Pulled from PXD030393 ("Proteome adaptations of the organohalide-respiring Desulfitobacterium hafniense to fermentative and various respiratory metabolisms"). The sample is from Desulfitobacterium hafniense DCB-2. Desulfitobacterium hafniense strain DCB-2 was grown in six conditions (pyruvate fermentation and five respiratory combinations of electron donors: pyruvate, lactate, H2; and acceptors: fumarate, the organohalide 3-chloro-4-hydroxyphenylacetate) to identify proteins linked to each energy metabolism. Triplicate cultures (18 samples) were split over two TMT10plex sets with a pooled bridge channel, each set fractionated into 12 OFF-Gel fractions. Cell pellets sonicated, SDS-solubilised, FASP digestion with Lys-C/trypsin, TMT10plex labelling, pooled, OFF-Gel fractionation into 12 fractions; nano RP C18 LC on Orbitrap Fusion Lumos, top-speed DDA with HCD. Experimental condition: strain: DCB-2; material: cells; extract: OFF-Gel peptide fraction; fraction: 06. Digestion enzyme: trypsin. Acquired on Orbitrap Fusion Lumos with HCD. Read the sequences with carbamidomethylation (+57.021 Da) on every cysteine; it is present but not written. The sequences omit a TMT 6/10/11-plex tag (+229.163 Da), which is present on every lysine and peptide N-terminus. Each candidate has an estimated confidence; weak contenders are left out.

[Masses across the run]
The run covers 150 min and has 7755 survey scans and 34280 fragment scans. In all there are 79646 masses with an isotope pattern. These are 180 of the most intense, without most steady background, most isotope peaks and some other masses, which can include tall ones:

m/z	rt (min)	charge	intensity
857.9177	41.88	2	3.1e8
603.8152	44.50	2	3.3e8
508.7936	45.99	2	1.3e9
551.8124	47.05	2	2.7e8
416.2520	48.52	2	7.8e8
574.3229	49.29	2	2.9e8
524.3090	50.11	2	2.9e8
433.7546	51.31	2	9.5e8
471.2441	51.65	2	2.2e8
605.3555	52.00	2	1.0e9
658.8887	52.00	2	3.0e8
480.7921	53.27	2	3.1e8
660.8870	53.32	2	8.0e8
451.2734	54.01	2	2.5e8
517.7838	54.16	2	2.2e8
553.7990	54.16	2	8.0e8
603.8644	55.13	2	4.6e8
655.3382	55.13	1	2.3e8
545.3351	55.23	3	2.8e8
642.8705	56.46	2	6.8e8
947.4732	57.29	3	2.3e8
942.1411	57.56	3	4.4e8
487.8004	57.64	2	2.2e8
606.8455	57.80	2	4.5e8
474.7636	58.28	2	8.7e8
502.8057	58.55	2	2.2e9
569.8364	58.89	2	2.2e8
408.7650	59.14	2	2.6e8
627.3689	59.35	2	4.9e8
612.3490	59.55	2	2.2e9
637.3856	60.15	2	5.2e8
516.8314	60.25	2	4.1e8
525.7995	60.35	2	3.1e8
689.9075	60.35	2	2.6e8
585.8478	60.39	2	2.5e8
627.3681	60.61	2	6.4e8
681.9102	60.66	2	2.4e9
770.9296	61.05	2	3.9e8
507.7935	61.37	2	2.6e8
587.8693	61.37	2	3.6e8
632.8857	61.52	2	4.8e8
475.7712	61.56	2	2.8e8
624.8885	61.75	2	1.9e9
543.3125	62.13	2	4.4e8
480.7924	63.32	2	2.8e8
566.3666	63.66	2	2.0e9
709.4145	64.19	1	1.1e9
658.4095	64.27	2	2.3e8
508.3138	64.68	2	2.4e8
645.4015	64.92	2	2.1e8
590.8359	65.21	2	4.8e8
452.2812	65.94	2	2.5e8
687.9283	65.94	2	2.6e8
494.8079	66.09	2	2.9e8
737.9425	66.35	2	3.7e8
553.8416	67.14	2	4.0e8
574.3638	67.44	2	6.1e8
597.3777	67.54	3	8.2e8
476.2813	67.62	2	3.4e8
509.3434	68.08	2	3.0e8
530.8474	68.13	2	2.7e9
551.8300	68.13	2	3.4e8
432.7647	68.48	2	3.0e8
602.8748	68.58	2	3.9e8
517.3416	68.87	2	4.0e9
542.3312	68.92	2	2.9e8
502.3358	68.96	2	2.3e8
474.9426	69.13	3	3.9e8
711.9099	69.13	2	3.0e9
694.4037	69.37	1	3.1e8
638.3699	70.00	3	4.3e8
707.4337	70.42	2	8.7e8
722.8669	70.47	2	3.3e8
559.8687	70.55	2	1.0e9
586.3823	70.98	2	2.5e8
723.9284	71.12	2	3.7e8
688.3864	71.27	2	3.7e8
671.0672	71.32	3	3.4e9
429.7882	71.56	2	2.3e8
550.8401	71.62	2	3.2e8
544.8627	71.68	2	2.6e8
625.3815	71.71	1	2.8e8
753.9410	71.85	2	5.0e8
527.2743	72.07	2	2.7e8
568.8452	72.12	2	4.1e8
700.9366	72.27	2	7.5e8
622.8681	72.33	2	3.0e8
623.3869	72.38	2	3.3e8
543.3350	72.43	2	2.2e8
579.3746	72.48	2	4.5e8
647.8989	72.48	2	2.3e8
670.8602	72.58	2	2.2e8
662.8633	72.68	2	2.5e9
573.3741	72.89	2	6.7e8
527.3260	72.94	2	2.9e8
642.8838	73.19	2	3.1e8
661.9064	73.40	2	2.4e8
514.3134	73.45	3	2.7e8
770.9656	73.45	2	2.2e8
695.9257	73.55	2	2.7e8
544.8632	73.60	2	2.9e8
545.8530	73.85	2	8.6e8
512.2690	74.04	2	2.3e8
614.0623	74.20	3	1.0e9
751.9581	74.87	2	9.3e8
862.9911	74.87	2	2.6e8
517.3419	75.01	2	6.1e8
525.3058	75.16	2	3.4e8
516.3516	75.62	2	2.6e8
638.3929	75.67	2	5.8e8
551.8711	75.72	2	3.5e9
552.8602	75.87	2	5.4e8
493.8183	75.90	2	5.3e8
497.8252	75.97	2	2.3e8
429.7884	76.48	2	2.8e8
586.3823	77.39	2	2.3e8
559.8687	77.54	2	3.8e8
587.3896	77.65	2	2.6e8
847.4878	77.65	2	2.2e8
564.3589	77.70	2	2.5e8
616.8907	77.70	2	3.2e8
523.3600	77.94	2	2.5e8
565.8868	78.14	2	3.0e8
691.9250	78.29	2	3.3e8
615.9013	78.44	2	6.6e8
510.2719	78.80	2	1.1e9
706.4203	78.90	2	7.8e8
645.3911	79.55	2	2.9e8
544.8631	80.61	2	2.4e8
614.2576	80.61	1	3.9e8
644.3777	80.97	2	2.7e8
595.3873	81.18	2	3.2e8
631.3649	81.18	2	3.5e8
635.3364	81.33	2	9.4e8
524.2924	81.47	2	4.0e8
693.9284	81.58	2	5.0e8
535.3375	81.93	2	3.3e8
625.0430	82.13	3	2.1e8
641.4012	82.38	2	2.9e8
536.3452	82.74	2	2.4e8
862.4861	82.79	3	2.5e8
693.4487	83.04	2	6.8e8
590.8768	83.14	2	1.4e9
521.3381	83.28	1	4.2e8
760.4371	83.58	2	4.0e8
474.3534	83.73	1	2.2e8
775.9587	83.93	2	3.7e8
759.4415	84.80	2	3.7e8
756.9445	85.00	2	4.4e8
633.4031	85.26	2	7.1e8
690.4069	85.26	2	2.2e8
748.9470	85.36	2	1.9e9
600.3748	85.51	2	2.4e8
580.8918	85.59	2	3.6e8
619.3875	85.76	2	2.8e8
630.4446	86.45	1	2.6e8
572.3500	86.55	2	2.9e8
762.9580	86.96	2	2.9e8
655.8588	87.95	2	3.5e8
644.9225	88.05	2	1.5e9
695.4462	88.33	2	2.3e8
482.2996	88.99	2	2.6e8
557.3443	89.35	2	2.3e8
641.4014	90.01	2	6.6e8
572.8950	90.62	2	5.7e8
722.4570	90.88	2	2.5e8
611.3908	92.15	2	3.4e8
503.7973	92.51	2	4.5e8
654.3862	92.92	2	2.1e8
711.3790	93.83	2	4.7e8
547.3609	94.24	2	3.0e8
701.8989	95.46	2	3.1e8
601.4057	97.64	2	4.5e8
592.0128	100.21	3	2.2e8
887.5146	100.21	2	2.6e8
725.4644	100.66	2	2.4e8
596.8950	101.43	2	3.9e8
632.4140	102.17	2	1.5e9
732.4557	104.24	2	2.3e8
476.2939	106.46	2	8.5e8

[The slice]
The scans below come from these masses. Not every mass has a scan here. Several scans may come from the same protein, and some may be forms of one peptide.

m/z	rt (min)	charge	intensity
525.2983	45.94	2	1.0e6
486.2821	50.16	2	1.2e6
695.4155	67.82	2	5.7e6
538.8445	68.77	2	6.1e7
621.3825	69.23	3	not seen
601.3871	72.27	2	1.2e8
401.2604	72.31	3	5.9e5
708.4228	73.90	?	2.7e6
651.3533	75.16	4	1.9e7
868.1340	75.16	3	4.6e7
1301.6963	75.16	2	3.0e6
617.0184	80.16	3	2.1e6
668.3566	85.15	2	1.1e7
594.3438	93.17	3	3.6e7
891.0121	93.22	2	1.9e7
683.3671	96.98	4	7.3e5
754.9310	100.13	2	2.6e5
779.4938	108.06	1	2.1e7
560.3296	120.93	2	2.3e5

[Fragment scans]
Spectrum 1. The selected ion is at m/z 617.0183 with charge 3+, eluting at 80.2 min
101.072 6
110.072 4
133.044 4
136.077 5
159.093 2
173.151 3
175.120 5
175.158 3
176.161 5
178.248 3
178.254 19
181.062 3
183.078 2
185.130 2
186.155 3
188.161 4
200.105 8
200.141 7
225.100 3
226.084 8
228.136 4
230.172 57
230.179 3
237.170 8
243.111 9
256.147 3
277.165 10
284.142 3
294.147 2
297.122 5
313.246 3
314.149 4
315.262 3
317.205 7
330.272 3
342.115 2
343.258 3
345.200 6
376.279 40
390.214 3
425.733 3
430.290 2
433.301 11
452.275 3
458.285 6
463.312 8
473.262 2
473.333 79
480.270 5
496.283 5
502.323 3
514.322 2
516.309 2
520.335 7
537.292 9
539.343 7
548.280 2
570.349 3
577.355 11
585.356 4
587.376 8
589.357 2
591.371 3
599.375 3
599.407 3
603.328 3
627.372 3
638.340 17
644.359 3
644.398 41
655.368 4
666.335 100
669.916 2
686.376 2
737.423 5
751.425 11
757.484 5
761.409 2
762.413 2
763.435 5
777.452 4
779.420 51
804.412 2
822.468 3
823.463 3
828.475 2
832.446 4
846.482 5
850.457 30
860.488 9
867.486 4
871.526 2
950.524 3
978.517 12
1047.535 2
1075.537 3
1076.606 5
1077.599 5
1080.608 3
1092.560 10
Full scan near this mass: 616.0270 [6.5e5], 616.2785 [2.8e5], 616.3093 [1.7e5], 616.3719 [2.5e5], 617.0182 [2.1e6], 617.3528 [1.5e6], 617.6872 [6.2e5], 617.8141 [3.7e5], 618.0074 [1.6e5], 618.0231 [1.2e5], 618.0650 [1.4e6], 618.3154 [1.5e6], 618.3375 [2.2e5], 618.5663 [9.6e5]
Candidates, best first: {"SYGEIAQNIGNPK": "99%"}
Source protein: Methylated-DNA--protein-cysteine methyltransferase (Dhaf_1333, B8G271)
Interpreted peaks: imm Q 101.07, imm Y 136.08, int(IA) 185.13, int(AQ) 200.11, int(NI-CO) 200.14, int(NI) 228.14, whole tag 230.17, y2++ 237.17, int(QN) 243.11, int(AQN) 314.15, b1 317.21, y1 376.28, a2 452.28, y2 473.33, b2 480.27, b3 537.29, y3-NH3 570.35, y3 587.38, y4-NH3 627.37, a4 638.34, y4 644.40, b4 666.34, a5 751.43, y5 757.48, b5-H2O 761.41, b5 779.42, a6 822.47, b6-H2O 832.45, b6 850.46, y6 871.53, a7 950.52, b7 978.52, b8-NH3 1075.54, b8 1092.56

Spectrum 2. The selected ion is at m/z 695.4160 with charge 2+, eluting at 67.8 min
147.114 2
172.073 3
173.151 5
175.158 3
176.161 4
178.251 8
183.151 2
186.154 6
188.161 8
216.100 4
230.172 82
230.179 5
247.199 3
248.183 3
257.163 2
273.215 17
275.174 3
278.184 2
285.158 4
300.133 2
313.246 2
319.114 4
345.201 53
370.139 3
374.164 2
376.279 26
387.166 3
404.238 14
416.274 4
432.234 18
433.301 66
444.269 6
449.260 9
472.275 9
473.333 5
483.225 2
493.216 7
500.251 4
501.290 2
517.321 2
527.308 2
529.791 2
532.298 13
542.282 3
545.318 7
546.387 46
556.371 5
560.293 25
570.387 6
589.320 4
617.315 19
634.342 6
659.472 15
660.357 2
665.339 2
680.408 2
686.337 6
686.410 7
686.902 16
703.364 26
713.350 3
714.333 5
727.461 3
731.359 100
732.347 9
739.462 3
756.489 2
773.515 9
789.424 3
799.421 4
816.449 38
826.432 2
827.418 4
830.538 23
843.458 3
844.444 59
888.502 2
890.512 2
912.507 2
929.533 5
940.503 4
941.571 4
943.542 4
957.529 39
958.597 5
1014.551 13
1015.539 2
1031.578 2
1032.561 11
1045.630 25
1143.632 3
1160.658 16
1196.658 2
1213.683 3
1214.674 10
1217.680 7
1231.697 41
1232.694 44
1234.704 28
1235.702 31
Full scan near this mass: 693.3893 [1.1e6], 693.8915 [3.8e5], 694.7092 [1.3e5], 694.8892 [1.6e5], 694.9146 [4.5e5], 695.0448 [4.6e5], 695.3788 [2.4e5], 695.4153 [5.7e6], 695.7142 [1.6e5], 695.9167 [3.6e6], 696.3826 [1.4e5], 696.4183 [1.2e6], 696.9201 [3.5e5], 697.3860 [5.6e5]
Candidates, best first: {"DSQGNIIGK": "99%"}
Source protein: Acyl-ACP thioesterase (Dhaf_3168, B8G1D8)
Interpreted peaks: int(GN) 172.07, int(SQ) 216.10, whole tag 230.17, int(GNI) 285.16, int(QGN) 300.13, b1 345.20, y1 376.28, int(SQGN) 387.17, a2 404.24, y2-NH3 416.27, b2 432.23, y2 433.30, a3 532.30, b3-H2O 542.28, y3 546.39, b3 560.29, a4 589.32, b4 617.32, y4 659.47, parent-H2O++ 686.41, parent-NH3++ 686.90, a5 703.36, b5-H2O 713.35, b5-NH3 714.33, b5 731.36, y5-NH3 756.49, y5 773.52, a6 816.45, b6-H2O 826.43, b6-NH3 827.42, y6 830.54, b6 844.44, a7 929.53, b7-NH3 940.50, y7-NH3 941.57, b7 957.53, y7 958.60, b8 1014.55, y8 1045.63

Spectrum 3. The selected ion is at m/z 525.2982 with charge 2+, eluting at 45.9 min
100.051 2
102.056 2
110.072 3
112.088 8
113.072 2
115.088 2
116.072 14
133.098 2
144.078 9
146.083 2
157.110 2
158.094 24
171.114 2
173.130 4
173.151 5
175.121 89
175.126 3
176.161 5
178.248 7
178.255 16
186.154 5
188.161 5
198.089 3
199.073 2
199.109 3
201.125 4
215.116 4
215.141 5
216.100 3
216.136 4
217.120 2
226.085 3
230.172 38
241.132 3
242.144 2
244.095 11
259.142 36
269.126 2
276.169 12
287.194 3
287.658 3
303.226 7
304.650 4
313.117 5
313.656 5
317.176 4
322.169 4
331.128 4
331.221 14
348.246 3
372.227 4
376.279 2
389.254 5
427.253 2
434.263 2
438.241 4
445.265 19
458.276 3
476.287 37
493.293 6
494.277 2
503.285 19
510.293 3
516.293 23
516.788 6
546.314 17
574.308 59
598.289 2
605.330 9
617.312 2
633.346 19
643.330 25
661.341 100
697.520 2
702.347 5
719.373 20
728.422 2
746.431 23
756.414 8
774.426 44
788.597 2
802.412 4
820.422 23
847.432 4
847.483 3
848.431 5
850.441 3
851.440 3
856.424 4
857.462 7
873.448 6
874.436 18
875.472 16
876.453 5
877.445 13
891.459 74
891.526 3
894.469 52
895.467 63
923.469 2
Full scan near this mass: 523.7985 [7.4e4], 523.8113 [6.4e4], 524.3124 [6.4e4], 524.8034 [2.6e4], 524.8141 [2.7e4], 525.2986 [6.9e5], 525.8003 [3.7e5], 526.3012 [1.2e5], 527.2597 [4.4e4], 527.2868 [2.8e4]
Candidates, best first: {"TNESITR": "99%"}
Source protein: Putative transcriptional regulator (Dhaf_4703, B8FXU7)
Interpreted peaks: imm E 102.06, imm R-NH3 112.09, y1-H2O 157.11, y1-NH3 158.09, int(SI-CO) 173.13, y1 175.12, int(SI) 201.13, int(IT) 215.14, int(NE-CO) 216.10, int(NE-H2O) 226.09, whole tag 230.17, int(NE) 244.10, y2-NH3 259.14, y2 276.17, a1 303.23, int(NES-H2O) 313.12, int(NES) 331.13, b1 331.22, y3-NH3 372.23, y3 389.25, b2-H2O 427.25, b2 445.27, y4-H2O 458.28, y4 476.29, parent-H2O++ 516.29, parent-NH3++ 516.79, a3 546.31, b3 574.31, y5 605.33, a4 633.35, b4-H2O 643.33, b4 661.34, y6-NH3 702.35, y6 719.37, a5 746.43, b5-H2O 756.41, b5 774.43, a6 847.48, b6-H2O 857.46, b6 875.47

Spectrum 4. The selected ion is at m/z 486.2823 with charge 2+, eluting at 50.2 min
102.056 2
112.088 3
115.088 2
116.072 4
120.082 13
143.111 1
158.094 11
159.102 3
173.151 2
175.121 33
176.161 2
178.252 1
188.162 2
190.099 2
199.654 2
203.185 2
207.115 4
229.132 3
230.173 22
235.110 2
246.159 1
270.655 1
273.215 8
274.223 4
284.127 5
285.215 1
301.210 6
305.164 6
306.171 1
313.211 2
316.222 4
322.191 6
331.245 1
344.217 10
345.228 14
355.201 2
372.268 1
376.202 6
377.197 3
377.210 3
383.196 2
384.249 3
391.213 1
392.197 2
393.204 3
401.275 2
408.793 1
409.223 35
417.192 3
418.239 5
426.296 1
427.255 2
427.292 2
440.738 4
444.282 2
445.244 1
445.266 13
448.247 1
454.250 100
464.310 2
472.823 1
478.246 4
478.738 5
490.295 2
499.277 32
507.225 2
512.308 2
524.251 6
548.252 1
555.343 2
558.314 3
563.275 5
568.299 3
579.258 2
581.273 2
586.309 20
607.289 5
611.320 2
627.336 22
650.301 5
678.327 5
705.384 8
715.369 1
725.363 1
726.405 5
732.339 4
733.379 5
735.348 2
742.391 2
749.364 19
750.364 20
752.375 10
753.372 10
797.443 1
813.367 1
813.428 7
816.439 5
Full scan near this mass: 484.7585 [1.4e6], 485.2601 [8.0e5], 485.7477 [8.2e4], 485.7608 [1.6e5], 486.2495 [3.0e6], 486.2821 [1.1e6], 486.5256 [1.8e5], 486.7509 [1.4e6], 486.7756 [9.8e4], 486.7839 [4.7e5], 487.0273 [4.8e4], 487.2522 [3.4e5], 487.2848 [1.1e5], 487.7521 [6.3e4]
Candidates, best first: {"NPADVAR": "95%"}
Source protein: N(6)-L-threonylcarbamoyladenine synthase (Dhaf_3503, B8FQ60)
Interpreted peaks: imm R-NH3 112.09, y1-NH3 158.09, y1 175.12, y2-NH3 229.13, whole tag 230.17, y2 246.16, a1 316.22, b1 344.22, y3 345.23, b3 512.31, y6-NH3 611.32, b4 627.34, b5 726.41, b6 797.44

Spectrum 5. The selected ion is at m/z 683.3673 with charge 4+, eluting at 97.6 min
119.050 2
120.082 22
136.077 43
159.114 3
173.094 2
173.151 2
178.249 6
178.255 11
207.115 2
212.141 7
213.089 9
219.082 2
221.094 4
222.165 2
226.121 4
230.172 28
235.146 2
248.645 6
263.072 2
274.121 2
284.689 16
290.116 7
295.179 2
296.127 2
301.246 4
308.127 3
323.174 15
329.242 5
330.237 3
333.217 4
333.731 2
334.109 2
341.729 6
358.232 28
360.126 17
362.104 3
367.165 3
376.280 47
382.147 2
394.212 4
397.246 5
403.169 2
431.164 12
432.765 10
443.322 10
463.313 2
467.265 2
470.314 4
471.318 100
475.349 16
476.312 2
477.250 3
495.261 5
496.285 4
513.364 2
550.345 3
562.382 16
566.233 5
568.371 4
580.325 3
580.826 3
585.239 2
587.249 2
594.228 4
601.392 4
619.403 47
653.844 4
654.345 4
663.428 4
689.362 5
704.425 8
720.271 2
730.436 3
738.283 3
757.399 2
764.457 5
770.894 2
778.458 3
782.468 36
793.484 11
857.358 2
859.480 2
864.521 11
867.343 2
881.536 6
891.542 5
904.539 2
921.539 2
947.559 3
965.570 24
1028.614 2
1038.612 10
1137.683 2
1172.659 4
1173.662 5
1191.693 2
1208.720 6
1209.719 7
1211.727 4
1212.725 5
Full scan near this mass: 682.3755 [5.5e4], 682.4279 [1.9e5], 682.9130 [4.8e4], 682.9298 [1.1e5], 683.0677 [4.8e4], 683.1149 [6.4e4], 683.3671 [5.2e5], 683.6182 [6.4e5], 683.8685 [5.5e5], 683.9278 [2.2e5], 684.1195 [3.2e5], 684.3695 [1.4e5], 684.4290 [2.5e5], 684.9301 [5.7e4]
Candidates, best first: {"QIPPQATPDM[Oxidation]AYGSFVYGSVK": "99%"}
Source protein: 4-phytase (Dhaf_0453, B8G1Z7)
Interpreted peaks: imm F 120.08, imm Y 136.08, int(AT) 173.09, int(PD) 213.09, int(M[Oxidation]A) 219.08, int(YG) 221.09, int(PQ) 226.12, whole tag 230.17, int(DM[Oxidation]) 263.07, int(YGS-H2O) 290.12, int(YGS) 308.13, int(PPQ) 323.17, a1 330.24, int(DM[Oxidation]A) 334.11, b1 358.23, int(PDM[Oxidation]) 360.13, y1 376.28, int(M[Oxidation]AY) 382.15, int(PPQA) 394.21, int(PDM[Oxidation]A) 431.16, a2 443.32, b2 471.32, y2 475.35, int(PPQAT) 495.26, y3 562.38, b3 568.37, int(PDM[Oxidation]AY) 594.23, y4-H2O 601.39, y4 619.40, y5-H2O 764.46, y5 782.47, b5 793.48, b6 864.52, y6 881.54, b7-H2O 947.56, b7 965.57, y7 1028.61, y9 1172.66, y9 isotope 1173.66
Likely co-fragmented peptide: VFIDISSK [z=2] - y2 463.31, b2 476.31, y3 550.35, y4 663.43, b4 704.43, y5 778.46, y6 891.54, b6 904.54, y7 1038.61

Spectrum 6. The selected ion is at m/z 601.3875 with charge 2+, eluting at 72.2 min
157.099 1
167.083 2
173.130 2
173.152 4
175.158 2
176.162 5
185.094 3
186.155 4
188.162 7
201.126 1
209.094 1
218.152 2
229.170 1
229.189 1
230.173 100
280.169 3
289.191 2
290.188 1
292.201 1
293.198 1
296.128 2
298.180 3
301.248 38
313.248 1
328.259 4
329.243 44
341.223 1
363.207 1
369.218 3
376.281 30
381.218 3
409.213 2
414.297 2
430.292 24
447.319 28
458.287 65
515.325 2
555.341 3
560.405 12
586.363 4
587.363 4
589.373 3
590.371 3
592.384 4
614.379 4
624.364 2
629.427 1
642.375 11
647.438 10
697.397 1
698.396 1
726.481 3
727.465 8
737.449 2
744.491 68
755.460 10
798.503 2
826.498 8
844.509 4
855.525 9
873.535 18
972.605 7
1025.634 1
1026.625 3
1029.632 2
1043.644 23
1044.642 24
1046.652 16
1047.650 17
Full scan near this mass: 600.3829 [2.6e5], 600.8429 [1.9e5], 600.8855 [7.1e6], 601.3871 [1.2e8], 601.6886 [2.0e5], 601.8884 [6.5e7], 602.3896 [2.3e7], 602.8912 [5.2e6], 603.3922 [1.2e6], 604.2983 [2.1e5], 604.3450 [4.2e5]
Candidates, best first: {"VEPSLAK": "99%"}
Source protein: 4-phytase (Dhaf_0453, B8G1Z7)
Interpreted peaks: int(PS-CO) 157.10, int(PS-H2O) 167.08, int(SL-CO) 173.13, int(PS) 185.09, int(SL) 201.13, whole tag 230.17, int(PSL-H2O) 280.17, int(PSL) 298.18, a1 301.25, b1 329.24, int(PSLA) 369.22, y1 376.28, a2 430.29, y2 447.32, b2 458.29, b3 555.34, y3 560.41, parent-H2O++ 592.38, a4 614.38, b4-H2O 624.36, y4-H2O 629.43, b4 642.38, y4 647.44, y5-H2O 726.48, y5-NH3 727.47, b5-H2O 737.45, y5 744.49, b5 755.46, a6 798.50, b6 826.50, y6-H2O 855.53, y6 873.54

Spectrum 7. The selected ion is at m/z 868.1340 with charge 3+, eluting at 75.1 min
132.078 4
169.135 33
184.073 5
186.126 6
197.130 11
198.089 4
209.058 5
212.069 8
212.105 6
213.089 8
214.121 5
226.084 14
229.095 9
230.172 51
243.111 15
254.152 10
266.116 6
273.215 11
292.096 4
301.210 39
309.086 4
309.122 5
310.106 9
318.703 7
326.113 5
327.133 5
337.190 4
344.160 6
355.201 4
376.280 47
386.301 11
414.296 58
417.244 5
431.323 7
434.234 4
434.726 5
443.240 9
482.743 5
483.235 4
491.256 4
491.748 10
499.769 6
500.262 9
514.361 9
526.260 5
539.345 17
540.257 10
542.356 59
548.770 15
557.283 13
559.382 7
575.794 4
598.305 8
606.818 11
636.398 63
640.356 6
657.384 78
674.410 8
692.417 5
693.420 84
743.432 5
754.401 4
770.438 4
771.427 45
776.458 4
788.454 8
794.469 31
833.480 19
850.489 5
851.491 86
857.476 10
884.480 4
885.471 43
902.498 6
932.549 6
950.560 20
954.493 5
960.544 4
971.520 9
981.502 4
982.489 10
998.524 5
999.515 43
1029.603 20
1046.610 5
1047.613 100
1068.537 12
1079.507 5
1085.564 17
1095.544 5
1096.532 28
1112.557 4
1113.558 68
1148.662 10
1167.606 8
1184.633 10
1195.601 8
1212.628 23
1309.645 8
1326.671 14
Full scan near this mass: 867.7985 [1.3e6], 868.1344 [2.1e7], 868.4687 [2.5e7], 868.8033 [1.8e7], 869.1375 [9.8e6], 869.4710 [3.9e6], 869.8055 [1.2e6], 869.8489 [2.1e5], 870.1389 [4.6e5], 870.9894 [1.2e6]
Candidates, best first: {"ALQDNNNNVNQTPVGTGPYK": "99%"}
Source protein: 4-phytase (Dhaf_0453, B8G1Z7)
Interpreted peaks: int(PV-CO) 169.14, int(NV-CO) 186.13, int(PV) 197.13, int(NV) 214.12, int(NN) 229.10, whole tag 230.17, int(NQ) 243.11, int(PVG) 254.15, a1 273.22, b1 301.21, y3++ 318.70, int(NQT) 344.16, int(TPVG) 355.20, y1 376.28, a2 386.30, b2 414.30, y6-H2O++ 417.24, a3 514.36, y2 539.35, b3 542.36, y3 636.40, b4-NH3 640.36, b4 657.38, y4 693.42, a5 743.43, b5-NH3 754.40, b5 771.43, y5-H2O 776.46, y5 794.47, y6-H2O 833.48, y6 851.49, a6 857.48, b6 885.47, y7-H2O 932.55, y7 950.56, a7 971.52, b7-H2O 981.50, b7-NH3 982.49, b7 999.52, y8-H2O 1029.60, y8 1047.61, a8 1085.56, b8-H2O 1095.54, b8-NH3 1096.53, b8 1113.56, y9 1148.66, a9 1184.63, b9-NH3 1195.60, b9 1212.63, b10-NH3 1309.65, b10 1326.67

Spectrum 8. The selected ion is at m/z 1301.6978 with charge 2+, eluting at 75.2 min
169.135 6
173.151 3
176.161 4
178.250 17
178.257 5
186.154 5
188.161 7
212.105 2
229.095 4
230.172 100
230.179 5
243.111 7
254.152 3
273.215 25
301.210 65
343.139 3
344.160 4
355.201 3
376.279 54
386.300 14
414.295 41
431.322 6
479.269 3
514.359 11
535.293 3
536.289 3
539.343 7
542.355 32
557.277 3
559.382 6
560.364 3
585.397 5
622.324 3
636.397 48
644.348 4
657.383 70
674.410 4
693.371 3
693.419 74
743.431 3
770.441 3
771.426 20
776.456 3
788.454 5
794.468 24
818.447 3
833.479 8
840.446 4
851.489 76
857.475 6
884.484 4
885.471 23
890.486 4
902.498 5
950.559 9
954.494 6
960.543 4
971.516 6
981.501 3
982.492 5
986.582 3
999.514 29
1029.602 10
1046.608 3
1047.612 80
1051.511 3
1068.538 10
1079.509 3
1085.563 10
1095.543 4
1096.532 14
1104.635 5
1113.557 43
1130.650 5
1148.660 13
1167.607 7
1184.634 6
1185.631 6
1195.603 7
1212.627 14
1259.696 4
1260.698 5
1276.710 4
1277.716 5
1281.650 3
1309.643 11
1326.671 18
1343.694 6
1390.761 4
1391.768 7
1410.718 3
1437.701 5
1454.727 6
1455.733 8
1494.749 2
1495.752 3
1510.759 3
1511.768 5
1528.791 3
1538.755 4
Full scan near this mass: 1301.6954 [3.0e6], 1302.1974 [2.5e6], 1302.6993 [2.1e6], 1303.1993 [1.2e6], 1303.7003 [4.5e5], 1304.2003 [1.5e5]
The same neutral mass as scan 7, in a different charge state and at about the same time. Shared peaks include that scan's y2, y3, y4, y5, y6, y7, y8 and y9.
Candidates, best first: {"ALQDNNNNVNQTPVGTGPYK": "99%"}
Source protein: 4-phytase (Dhaf_0453, B8G1Z7)
Interpreted peaks: int(NN) 229.10, whole tag 230.17, int(NQ) 243.11, int(PVG) 254.15, a1 273.22, b1 301.21, int(NNN) 343.14, int(NQT) 344.16, int(TPVG) 355.20, y1 376.28, a2 386.30, b2 414.30, a3 514.36, y2 539.34, b3 542.36, y3 636.40, b4 657.38, y4 693.42, a5 743.43, b5 771.43, y5-H2O 776.46, y5 794.47, y6-H2O 833.48, y6 851.49, a6 857.48, b6 885.47, y7 950.56, a7 971.52, b7-H2O 981.50, b7-NH3 982.49, b7 999.51, y8-H2O 1029.60, y8 1047.61, a8 1085.56, b8-H2O 1095.54, b8-NH3 1096.53, b8 1113.56, y9-H2O 1130.65, y9 1148.66, a9 1184.63, a9 isotope 1185.63, b9-NH3 1195.60, b9 1212.63, y10-NH3 1259.70, y10-NH3 isotope 1260.70, y10 1276.71, y10 isotope 1277.72, b10-NH3 1309.64, b10 1326.67, y11 1390.76, b11-NH3 1437.70, b11 1454.73, b11 isotope 1455.73, b12-NH3 1538.76

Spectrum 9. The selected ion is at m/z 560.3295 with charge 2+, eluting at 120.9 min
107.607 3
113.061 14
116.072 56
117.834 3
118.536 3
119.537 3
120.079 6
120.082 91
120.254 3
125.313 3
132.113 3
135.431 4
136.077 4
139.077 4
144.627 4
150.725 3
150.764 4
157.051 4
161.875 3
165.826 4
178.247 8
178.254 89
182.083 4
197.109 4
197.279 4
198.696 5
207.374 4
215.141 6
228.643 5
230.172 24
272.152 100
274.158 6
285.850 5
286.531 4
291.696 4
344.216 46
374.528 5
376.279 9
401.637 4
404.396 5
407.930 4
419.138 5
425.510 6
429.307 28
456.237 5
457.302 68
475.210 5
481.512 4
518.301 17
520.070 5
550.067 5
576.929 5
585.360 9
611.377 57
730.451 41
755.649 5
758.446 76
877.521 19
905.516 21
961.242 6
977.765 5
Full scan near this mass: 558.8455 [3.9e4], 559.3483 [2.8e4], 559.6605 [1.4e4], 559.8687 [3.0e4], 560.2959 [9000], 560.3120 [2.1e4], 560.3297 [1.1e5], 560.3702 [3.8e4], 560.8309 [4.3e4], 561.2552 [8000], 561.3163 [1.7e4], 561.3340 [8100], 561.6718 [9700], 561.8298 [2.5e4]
Candidates, best first: {"NIPGFFVP": "98%"}
Source protein: Serine-type D-Ala-D-Ala carboxypeptidase (Dhaf_2716, B8FWD0)
Interpreted peaks: y1 116.07, imm F 120.08, y2 215.14, whole tag 230.17, b1 344.22, a2 429.31, b2 457.30, b4 611.38, a5 730.45, b5 758.45, a6 877.52, b6 905.52

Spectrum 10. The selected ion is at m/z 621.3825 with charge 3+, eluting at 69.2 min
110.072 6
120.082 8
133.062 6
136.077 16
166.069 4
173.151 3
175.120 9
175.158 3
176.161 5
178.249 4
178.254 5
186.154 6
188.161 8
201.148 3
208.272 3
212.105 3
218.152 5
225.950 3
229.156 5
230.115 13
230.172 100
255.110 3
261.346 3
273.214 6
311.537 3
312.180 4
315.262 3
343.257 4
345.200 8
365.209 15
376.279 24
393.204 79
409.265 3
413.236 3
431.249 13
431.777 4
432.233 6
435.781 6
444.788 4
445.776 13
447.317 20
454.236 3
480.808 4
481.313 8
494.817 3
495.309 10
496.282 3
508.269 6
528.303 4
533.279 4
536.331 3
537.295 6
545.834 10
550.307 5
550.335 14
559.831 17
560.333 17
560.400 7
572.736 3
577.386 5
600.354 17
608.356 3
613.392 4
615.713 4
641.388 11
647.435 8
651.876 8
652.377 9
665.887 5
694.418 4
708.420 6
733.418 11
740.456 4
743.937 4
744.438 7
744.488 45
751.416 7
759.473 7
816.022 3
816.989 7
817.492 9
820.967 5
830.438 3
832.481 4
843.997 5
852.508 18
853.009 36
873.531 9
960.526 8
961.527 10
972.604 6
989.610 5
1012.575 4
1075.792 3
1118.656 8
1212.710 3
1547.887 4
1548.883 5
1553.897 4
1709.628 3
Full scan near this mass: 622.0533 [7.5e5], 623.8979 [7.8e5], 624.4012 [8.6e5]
Compared with scan 6, this peptide measures about 660.37 Da heavier. Recurring here: scan 6's y1, y2, y3, y4, y5 and y6. Shifted by that mass: that scan's b1 to 989.61 (b5 here), b2 to 1118.66 (b6 here).
Candidates, best first: {"DSTKVEPSLAK": "99%"}
Source protein: 4-phytase (Dhaf_0453, B8G1Z7)
Interpreted peaks: whole tag 230.17, b1 345.20, y1 376.28, b2 432.23, b4++ 445.78, y2 447.32, b5++ 495.31, b3 533.28, b6++ 559.83, b6++ isotope 560.33, y3 560.40, b7++ 608.36, parent-NH3+++ 615.71, y4 647.44, b8++ 651.88, b8++ isotope 652.38, b9++ 708.42, b10++ 743.94, b10++ isotope 744.44, y5 744.49, y10++ 759.47, y6 873.53, y7 972.60, b5 989.61, b6 1118.66

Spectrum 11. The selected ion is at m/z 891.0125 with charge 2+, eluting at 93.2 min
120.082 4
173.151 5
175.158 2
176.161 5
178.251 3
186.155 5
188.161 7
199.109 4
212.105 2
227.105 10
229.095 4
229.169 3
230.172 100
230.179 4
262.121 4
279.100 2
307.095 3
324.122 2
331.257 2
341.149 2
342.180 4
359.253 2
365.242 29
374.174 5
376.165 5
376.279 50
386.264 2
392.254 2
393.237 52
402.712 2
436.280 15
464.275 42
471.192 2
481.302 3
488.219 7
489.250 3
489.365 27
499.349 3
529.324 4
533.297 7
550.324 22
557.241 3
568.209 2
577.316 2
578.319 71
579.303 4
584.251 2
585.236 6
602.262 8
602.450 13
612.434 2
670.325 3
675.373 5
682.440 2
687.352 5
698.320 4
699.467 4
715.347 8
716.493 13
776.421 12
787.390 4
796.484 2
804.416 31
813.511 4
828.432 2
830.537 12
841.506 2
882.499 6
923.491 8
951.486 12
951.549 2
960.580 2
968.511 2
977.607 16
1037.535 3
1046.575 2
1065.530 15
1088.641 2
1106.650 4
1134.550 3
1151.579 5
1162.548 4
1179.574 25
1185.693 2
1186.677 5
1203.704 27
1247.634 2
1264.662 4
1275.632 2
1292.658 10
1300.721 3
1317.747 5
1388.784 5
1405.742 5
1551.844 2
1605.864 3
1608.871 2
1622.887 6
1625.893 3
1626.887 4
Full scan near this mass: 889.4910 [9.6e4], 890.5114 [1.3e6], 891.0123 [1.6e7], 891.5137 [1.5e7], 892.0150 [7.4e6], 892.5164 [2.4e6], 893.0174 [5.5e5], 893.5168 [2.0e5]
Candidates, best first: {"YANPEFNNLIK": "99%"}
Source protein: 4-phytase (Dhaf_0453, B8G1Z7)
Interpreted peaks: imm F 120.08, int(PE-CO) 199.11, int(NP) 212.11, int(PE) 227.11, int(NN) 229.10, whole tag 230.17, int(FN) 262.12, int(NPE) 341.15, int(NNL) 342.18, y1-NH3 359.25, a1 365.24, int(PEF) 374.17, int(FNN) 376.17, y1 376.28, b1 393.24, a2 436.28, b2 464.28, int(NPEF) 488.22, int(FNNL) 489.25, y2 489.37, a3 550.32, b3 578.32, int(PEFNN) 602.26, y3 602.45, b4 675.37, y4-NH3 699.47, int(PEFNNL) 715.35, y4 716.49, a5 776.42, b5-NH3 787.39, b5 804.42, y5-NH3 813.51, y5 830.54, parent-NH3++ 882.50, a6 923.49, b6 951.49, y6-NH3 960.58, y6 977.61, a7 1037.54, b7 1065.53, y7-H2O 1088.64, y7 1106.65, a8 1151.58, b8-NH3 1162.55, b8 1179.57, y8-H2O 1185.69, y8-NH3 1186.68, y8 1203.70, a9 1264.66, b9-NH3 1275.63, b9 1292.66, y9-NH3 1300.72, y9 1317.75, y10 1388.78, b10 1405.74

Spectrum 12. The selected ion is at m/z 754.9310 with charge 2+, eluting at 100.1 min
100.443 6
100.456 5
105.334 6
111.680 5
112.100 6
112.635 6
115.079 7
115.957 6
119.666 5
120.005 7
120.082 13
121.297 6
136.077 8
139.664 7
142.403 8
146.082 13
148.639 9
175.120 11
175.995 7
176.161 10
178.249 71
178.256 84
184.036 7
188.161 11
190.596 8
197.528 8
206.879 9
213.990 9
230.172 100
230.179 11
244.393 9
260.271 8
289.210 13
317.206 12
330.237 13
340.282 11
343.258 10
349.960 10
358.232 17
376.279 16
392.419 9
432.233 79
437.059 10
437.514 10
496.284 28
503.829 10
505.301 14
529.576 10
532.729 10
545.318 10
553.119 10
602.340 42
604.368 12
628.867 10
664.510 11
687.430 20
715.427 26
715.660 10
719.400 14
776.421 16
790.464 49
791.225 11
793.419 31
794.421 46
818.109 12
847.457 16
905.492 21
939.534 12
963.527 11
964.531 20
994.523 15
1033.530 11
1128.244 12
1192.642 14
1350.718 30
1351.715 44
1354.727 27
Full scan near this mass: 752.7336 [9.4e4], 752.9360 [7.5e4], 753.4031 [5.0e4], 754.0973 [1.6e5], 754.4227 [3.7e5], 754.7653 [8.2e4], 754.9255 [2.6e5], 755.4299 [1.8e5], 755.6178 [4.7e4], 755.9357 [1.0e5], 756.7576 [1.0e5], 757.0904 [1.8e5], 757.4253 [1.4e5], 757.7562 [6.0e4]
Candidates, best first: {"QFVN[Deamidated]GAFLNIR": "99%"}
Source protein: CRISPR-associated endonuclease Cas1 (cas1, Q24TT9)
Interpreted peaks: imm F 120.08, y1 175.12, whole tag 230.17, a1 330.24, b1 358.23, b2 505.30, b3 604.37, b4 719.40, b5 776.42, y7 790.46, b6 847.46, y8 905.49, b7 994.52

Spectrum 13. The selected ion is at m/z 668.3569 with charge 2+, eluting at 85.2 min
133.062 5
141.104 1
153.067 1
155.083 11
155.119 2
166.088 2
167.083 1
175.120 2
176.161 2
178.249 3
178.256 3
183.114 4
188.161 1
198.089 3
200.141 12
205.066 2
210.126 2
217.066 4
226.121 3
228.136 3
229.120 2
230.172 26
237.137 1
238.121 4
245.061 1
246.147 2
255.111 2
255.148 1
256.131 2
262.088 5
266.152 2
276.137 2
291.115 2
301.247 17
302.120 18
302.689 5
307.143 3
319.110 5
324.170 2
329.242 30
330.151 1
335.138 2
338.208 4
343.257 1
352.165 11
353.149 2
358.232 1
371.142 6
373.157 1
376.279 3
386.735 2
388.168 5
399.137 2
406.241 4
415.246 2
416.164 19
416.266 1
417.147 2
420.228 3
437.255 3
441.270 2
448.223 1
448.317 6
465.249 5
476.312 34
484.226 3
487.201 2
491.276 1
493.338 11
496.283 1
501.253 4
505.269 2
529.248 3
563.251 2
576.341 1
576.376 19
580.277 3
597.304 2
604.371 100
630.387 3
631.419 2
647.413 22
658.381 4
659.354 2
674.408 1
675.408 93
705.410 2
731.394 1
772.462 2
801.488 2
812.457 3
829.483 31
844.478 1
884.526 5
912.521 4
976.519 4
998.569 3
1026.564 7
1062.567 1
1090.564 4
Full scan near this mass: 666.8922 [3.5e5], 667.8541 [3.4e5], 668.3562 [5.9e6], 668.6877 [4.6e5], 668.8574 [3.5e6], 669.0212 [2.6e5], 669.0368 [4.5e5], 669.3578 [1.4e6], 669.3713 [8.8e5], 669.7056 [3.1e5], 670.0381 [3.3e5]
Candidates, best first: {"VFQAPGM[Oxidation]NIN": "99%"}
Source protein: 4-phytase (Dhaf_0453, B8G1Z7)
Interpreted peaks: y1 133.06, int(PG) 155.08, int(GM[Oxidation]) 205.07, int(APG) 226.12, y2-H2O 228.14, y2-NH3 229.12, whole tag 230.17, y2 246.15, int(M[Oxidation]N) 262.09, int(FQ) 276.14, a1 301.25, int(PGM[Oxidation]) 302.12, int(GM[Oxidation]N) 319.11, b1 329.24, int(APGM[Oxidation]) 373.16, int(PGM[Oxidation]N) 416.16, a2 448.32, b2 476.31, int(PGM[Oxidation]NI) 529.25, a3 576.38, y6-CH4SO 597.30, b3 604.37, a4 647.41, b4-NH3 658.38, parent-H2O++ 659.35, b4 675.41, b5 772.46, a6 801.49, b6-NH3 812.46, b6 829.48, b7-CH4SO 912.52, b7 976.52, b8-CH4SO 1026.56, a8 1062.57, b8 1090.56

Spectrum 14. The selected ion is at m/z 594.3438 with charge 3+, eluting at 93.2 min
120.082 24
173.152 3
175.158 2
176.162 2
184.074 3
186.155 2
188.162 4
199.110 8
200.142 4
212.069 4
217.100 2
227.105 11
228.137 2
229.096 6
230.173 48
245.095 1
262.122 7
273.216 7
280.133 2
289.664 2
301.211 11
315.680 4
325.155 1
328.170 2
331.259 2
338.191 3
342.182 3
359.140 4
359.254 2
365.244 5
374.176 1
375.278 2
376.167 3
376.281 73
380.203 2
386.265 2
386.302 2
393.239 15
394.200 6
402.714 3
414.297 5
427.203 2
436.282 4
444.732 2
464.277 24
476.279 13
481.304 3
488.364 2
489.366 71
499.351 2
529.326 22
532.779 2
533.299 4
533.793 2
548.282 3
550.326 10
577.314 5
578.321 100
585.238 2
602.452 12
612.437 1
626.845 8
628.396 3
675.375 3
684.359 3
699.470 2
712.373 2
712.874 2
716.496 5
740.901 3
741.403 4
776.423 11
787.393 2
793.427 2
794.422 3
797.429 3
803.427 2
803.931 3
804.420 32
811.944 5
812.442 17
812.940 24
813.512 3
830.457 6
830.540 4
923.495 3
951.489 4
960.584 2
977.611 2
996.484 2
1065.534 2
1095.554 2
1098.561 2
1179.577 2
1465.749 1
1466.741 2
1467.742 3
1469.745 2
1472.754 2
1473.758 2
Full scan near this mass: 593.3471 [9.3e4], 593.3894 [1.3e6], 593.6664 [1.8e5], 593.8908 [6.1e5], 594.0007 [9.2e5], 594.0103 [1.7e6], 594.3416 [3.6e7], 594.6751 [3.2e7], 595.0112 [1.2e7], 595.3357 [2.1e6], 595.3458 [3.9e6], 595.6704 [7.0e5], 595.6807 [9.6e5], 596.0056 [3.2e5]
Same neutral mass as scan 11, in a different charge state and at about the same time. The peaks in common include that scan's b7, b8, y1, y2, y3, y4, y5 and y6.
Candidates, best first: {"YANPEFNNLIK": "99%"}
Source protein: 4-phytase (Dhaf_0453, B8G1Z7)
Interpreted peaks: imm F 120.08, int(PE-CO) 199.11, int(NL-CO) 200.14, int(PE) 227.11, int(NL) 228.14, int(NN) 229.10, whole tag 230.17, int(FN) 262.12, int(NNL) 342.18, y1-NH3 359.25, a1 365.24, int(PEF) 374.18, int(FNN) 376.17, y1 376.28, b1 393.24, a2 436.28, b2 464.28, y2 489.37, a3 550.33, b3 578.32, y3 602.45, b4 675.38, y4-NH3 699.47, y4 716.50, a5 776.42, b5-NH3 787.39, b5 804.42, y5-NH3 813.51, y5 830.54, a6 923.50, b6 951.49, y6-NH3 960.58, y6 977.61, b7 1065.53, b8 1179.58

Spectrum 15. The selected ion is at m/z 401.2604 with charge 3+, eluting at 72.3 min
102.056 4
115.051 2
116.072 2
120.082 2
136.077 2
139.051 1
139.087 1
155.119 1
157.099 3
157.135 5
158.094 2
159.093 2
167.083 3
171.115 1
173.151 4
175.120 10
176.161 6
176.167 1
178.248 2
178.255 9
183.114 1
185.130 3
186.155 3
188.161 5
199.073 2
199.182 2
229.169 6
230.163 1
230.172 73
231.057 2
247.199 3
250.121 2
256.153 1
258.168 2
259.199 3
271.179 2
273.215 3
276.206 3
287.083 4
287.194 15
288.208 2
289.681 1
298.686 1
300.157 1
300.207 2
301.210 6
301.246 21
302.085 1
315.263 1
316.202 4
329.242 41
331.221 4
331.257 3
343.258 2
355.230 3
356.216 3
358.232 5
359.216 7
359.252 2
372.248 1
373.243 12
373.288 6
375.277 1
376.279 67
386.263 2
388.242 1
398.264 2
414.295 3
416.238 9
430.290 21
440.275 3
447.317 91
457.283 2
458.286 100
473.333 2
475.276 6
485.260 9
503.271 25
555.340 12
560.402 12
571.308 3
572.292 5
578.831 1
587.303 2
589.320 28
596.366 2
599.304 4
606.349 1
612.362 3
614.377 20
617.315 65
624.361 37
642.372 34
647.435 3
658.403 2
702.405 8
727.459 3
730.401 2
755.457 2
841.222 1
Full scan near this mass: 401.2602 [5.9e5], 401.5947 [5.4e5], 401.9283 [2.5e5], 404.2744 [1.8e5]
Same neutral mass as scan 6, at another charge and at about the same time. Shared peaks include scan 6's b2, b3, b4, b5, y1, y2, y3 and y4.
Candidates, best first: {"VEPSLAK": "98%"}
Source protein: 4-phytase (Dhaf_0453, B8G1Z7)
Interpreted peaks: imm E 102.06, int(LA-CO) 157.14, int(LA) 185.13, whole tag 230.17, a1 301.25, b1 329.24, y1-NH3 359.25, y1 376.28, a2 430.29, b2-H2O 440.28, y2 447.32, b2 458.29, b3 555.34, y3 560.40, a4 614.38, b4-H2O 624.36, b4 642.37, y4 647.44, y5-NH3 727.46, b5 755.46

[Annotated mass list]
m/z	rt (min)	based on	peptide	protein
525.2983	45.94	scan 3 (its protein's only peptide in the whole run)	TNESITR	Putative transcriptional regulator (B8FXU7) (rests on one peptide)
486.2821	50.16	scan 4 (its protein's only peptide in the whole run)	NPADVAR	N(6)-L-threonylcarbamoyladenine synthase (B8FQ60) (rests on one peptide)
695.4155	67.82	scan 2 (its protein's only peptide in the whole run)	DSQGNIIGK	Acyl-ACP thioesterase (B8G1D8) (rests on one peptide)
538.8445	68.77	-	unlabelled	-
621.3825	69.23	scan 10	DSTKVEPSLAK	4-phytase (B8G1Z7)
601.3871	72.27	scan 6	VEPSLAK	4-phytase (B8G1Z7)
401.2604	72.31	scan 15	VEPSLAK	4-phytase (B8G1Z7)
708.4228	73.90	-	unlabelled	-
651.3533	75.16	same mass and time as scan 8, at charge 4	ALQDNNNNVNQTPVGTGPYK	4-phytase (B8G1Z7)
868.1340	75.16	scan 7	ALQDNNNNVNQTPVGTGPYK	4-phytase (B8G1Z7)
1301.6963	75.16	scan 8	ALQDNNNNVNQTPVGTGPYK	4-phytase (B8G1Z7)
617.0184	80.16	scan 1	SYGEIAQNIGNPK	Methylated-DNA--protein-cysteine methyltransferase (B8G271)
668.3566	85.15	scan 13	VFQAPGM[Oxidation]NIN	4-phytase (B8G1Z7)
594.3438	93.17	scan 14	YANPEFNNLIK	4-phytase (B8G1Z7)
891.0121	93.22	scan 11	YANPEFNNLIK	4-phytase (B8G1Z7)
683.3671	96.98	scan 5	QIPPQATPDM[Oxidation]AYGSFVYGSVK	4-phytase (B8G1Z7)
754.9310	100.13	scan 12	QFVN[Deamidated]GAFLNIR	cas1
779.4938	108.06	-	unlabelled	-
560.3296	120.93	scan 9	NIPGFFVP	Serine-type D-Ala-D-Ala carboxypeptidase (B8FWD0)

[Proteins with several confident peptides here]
- Scans 5, 6, 7, 8, 10, 11, 13, 14 and 15: 6 peptides of 4-phytase (Dhaf_0453, B8G1Z7). These scans cover residues 85-95, 134-154, 192-211, 280-289 and 453-463 of its 526 residues.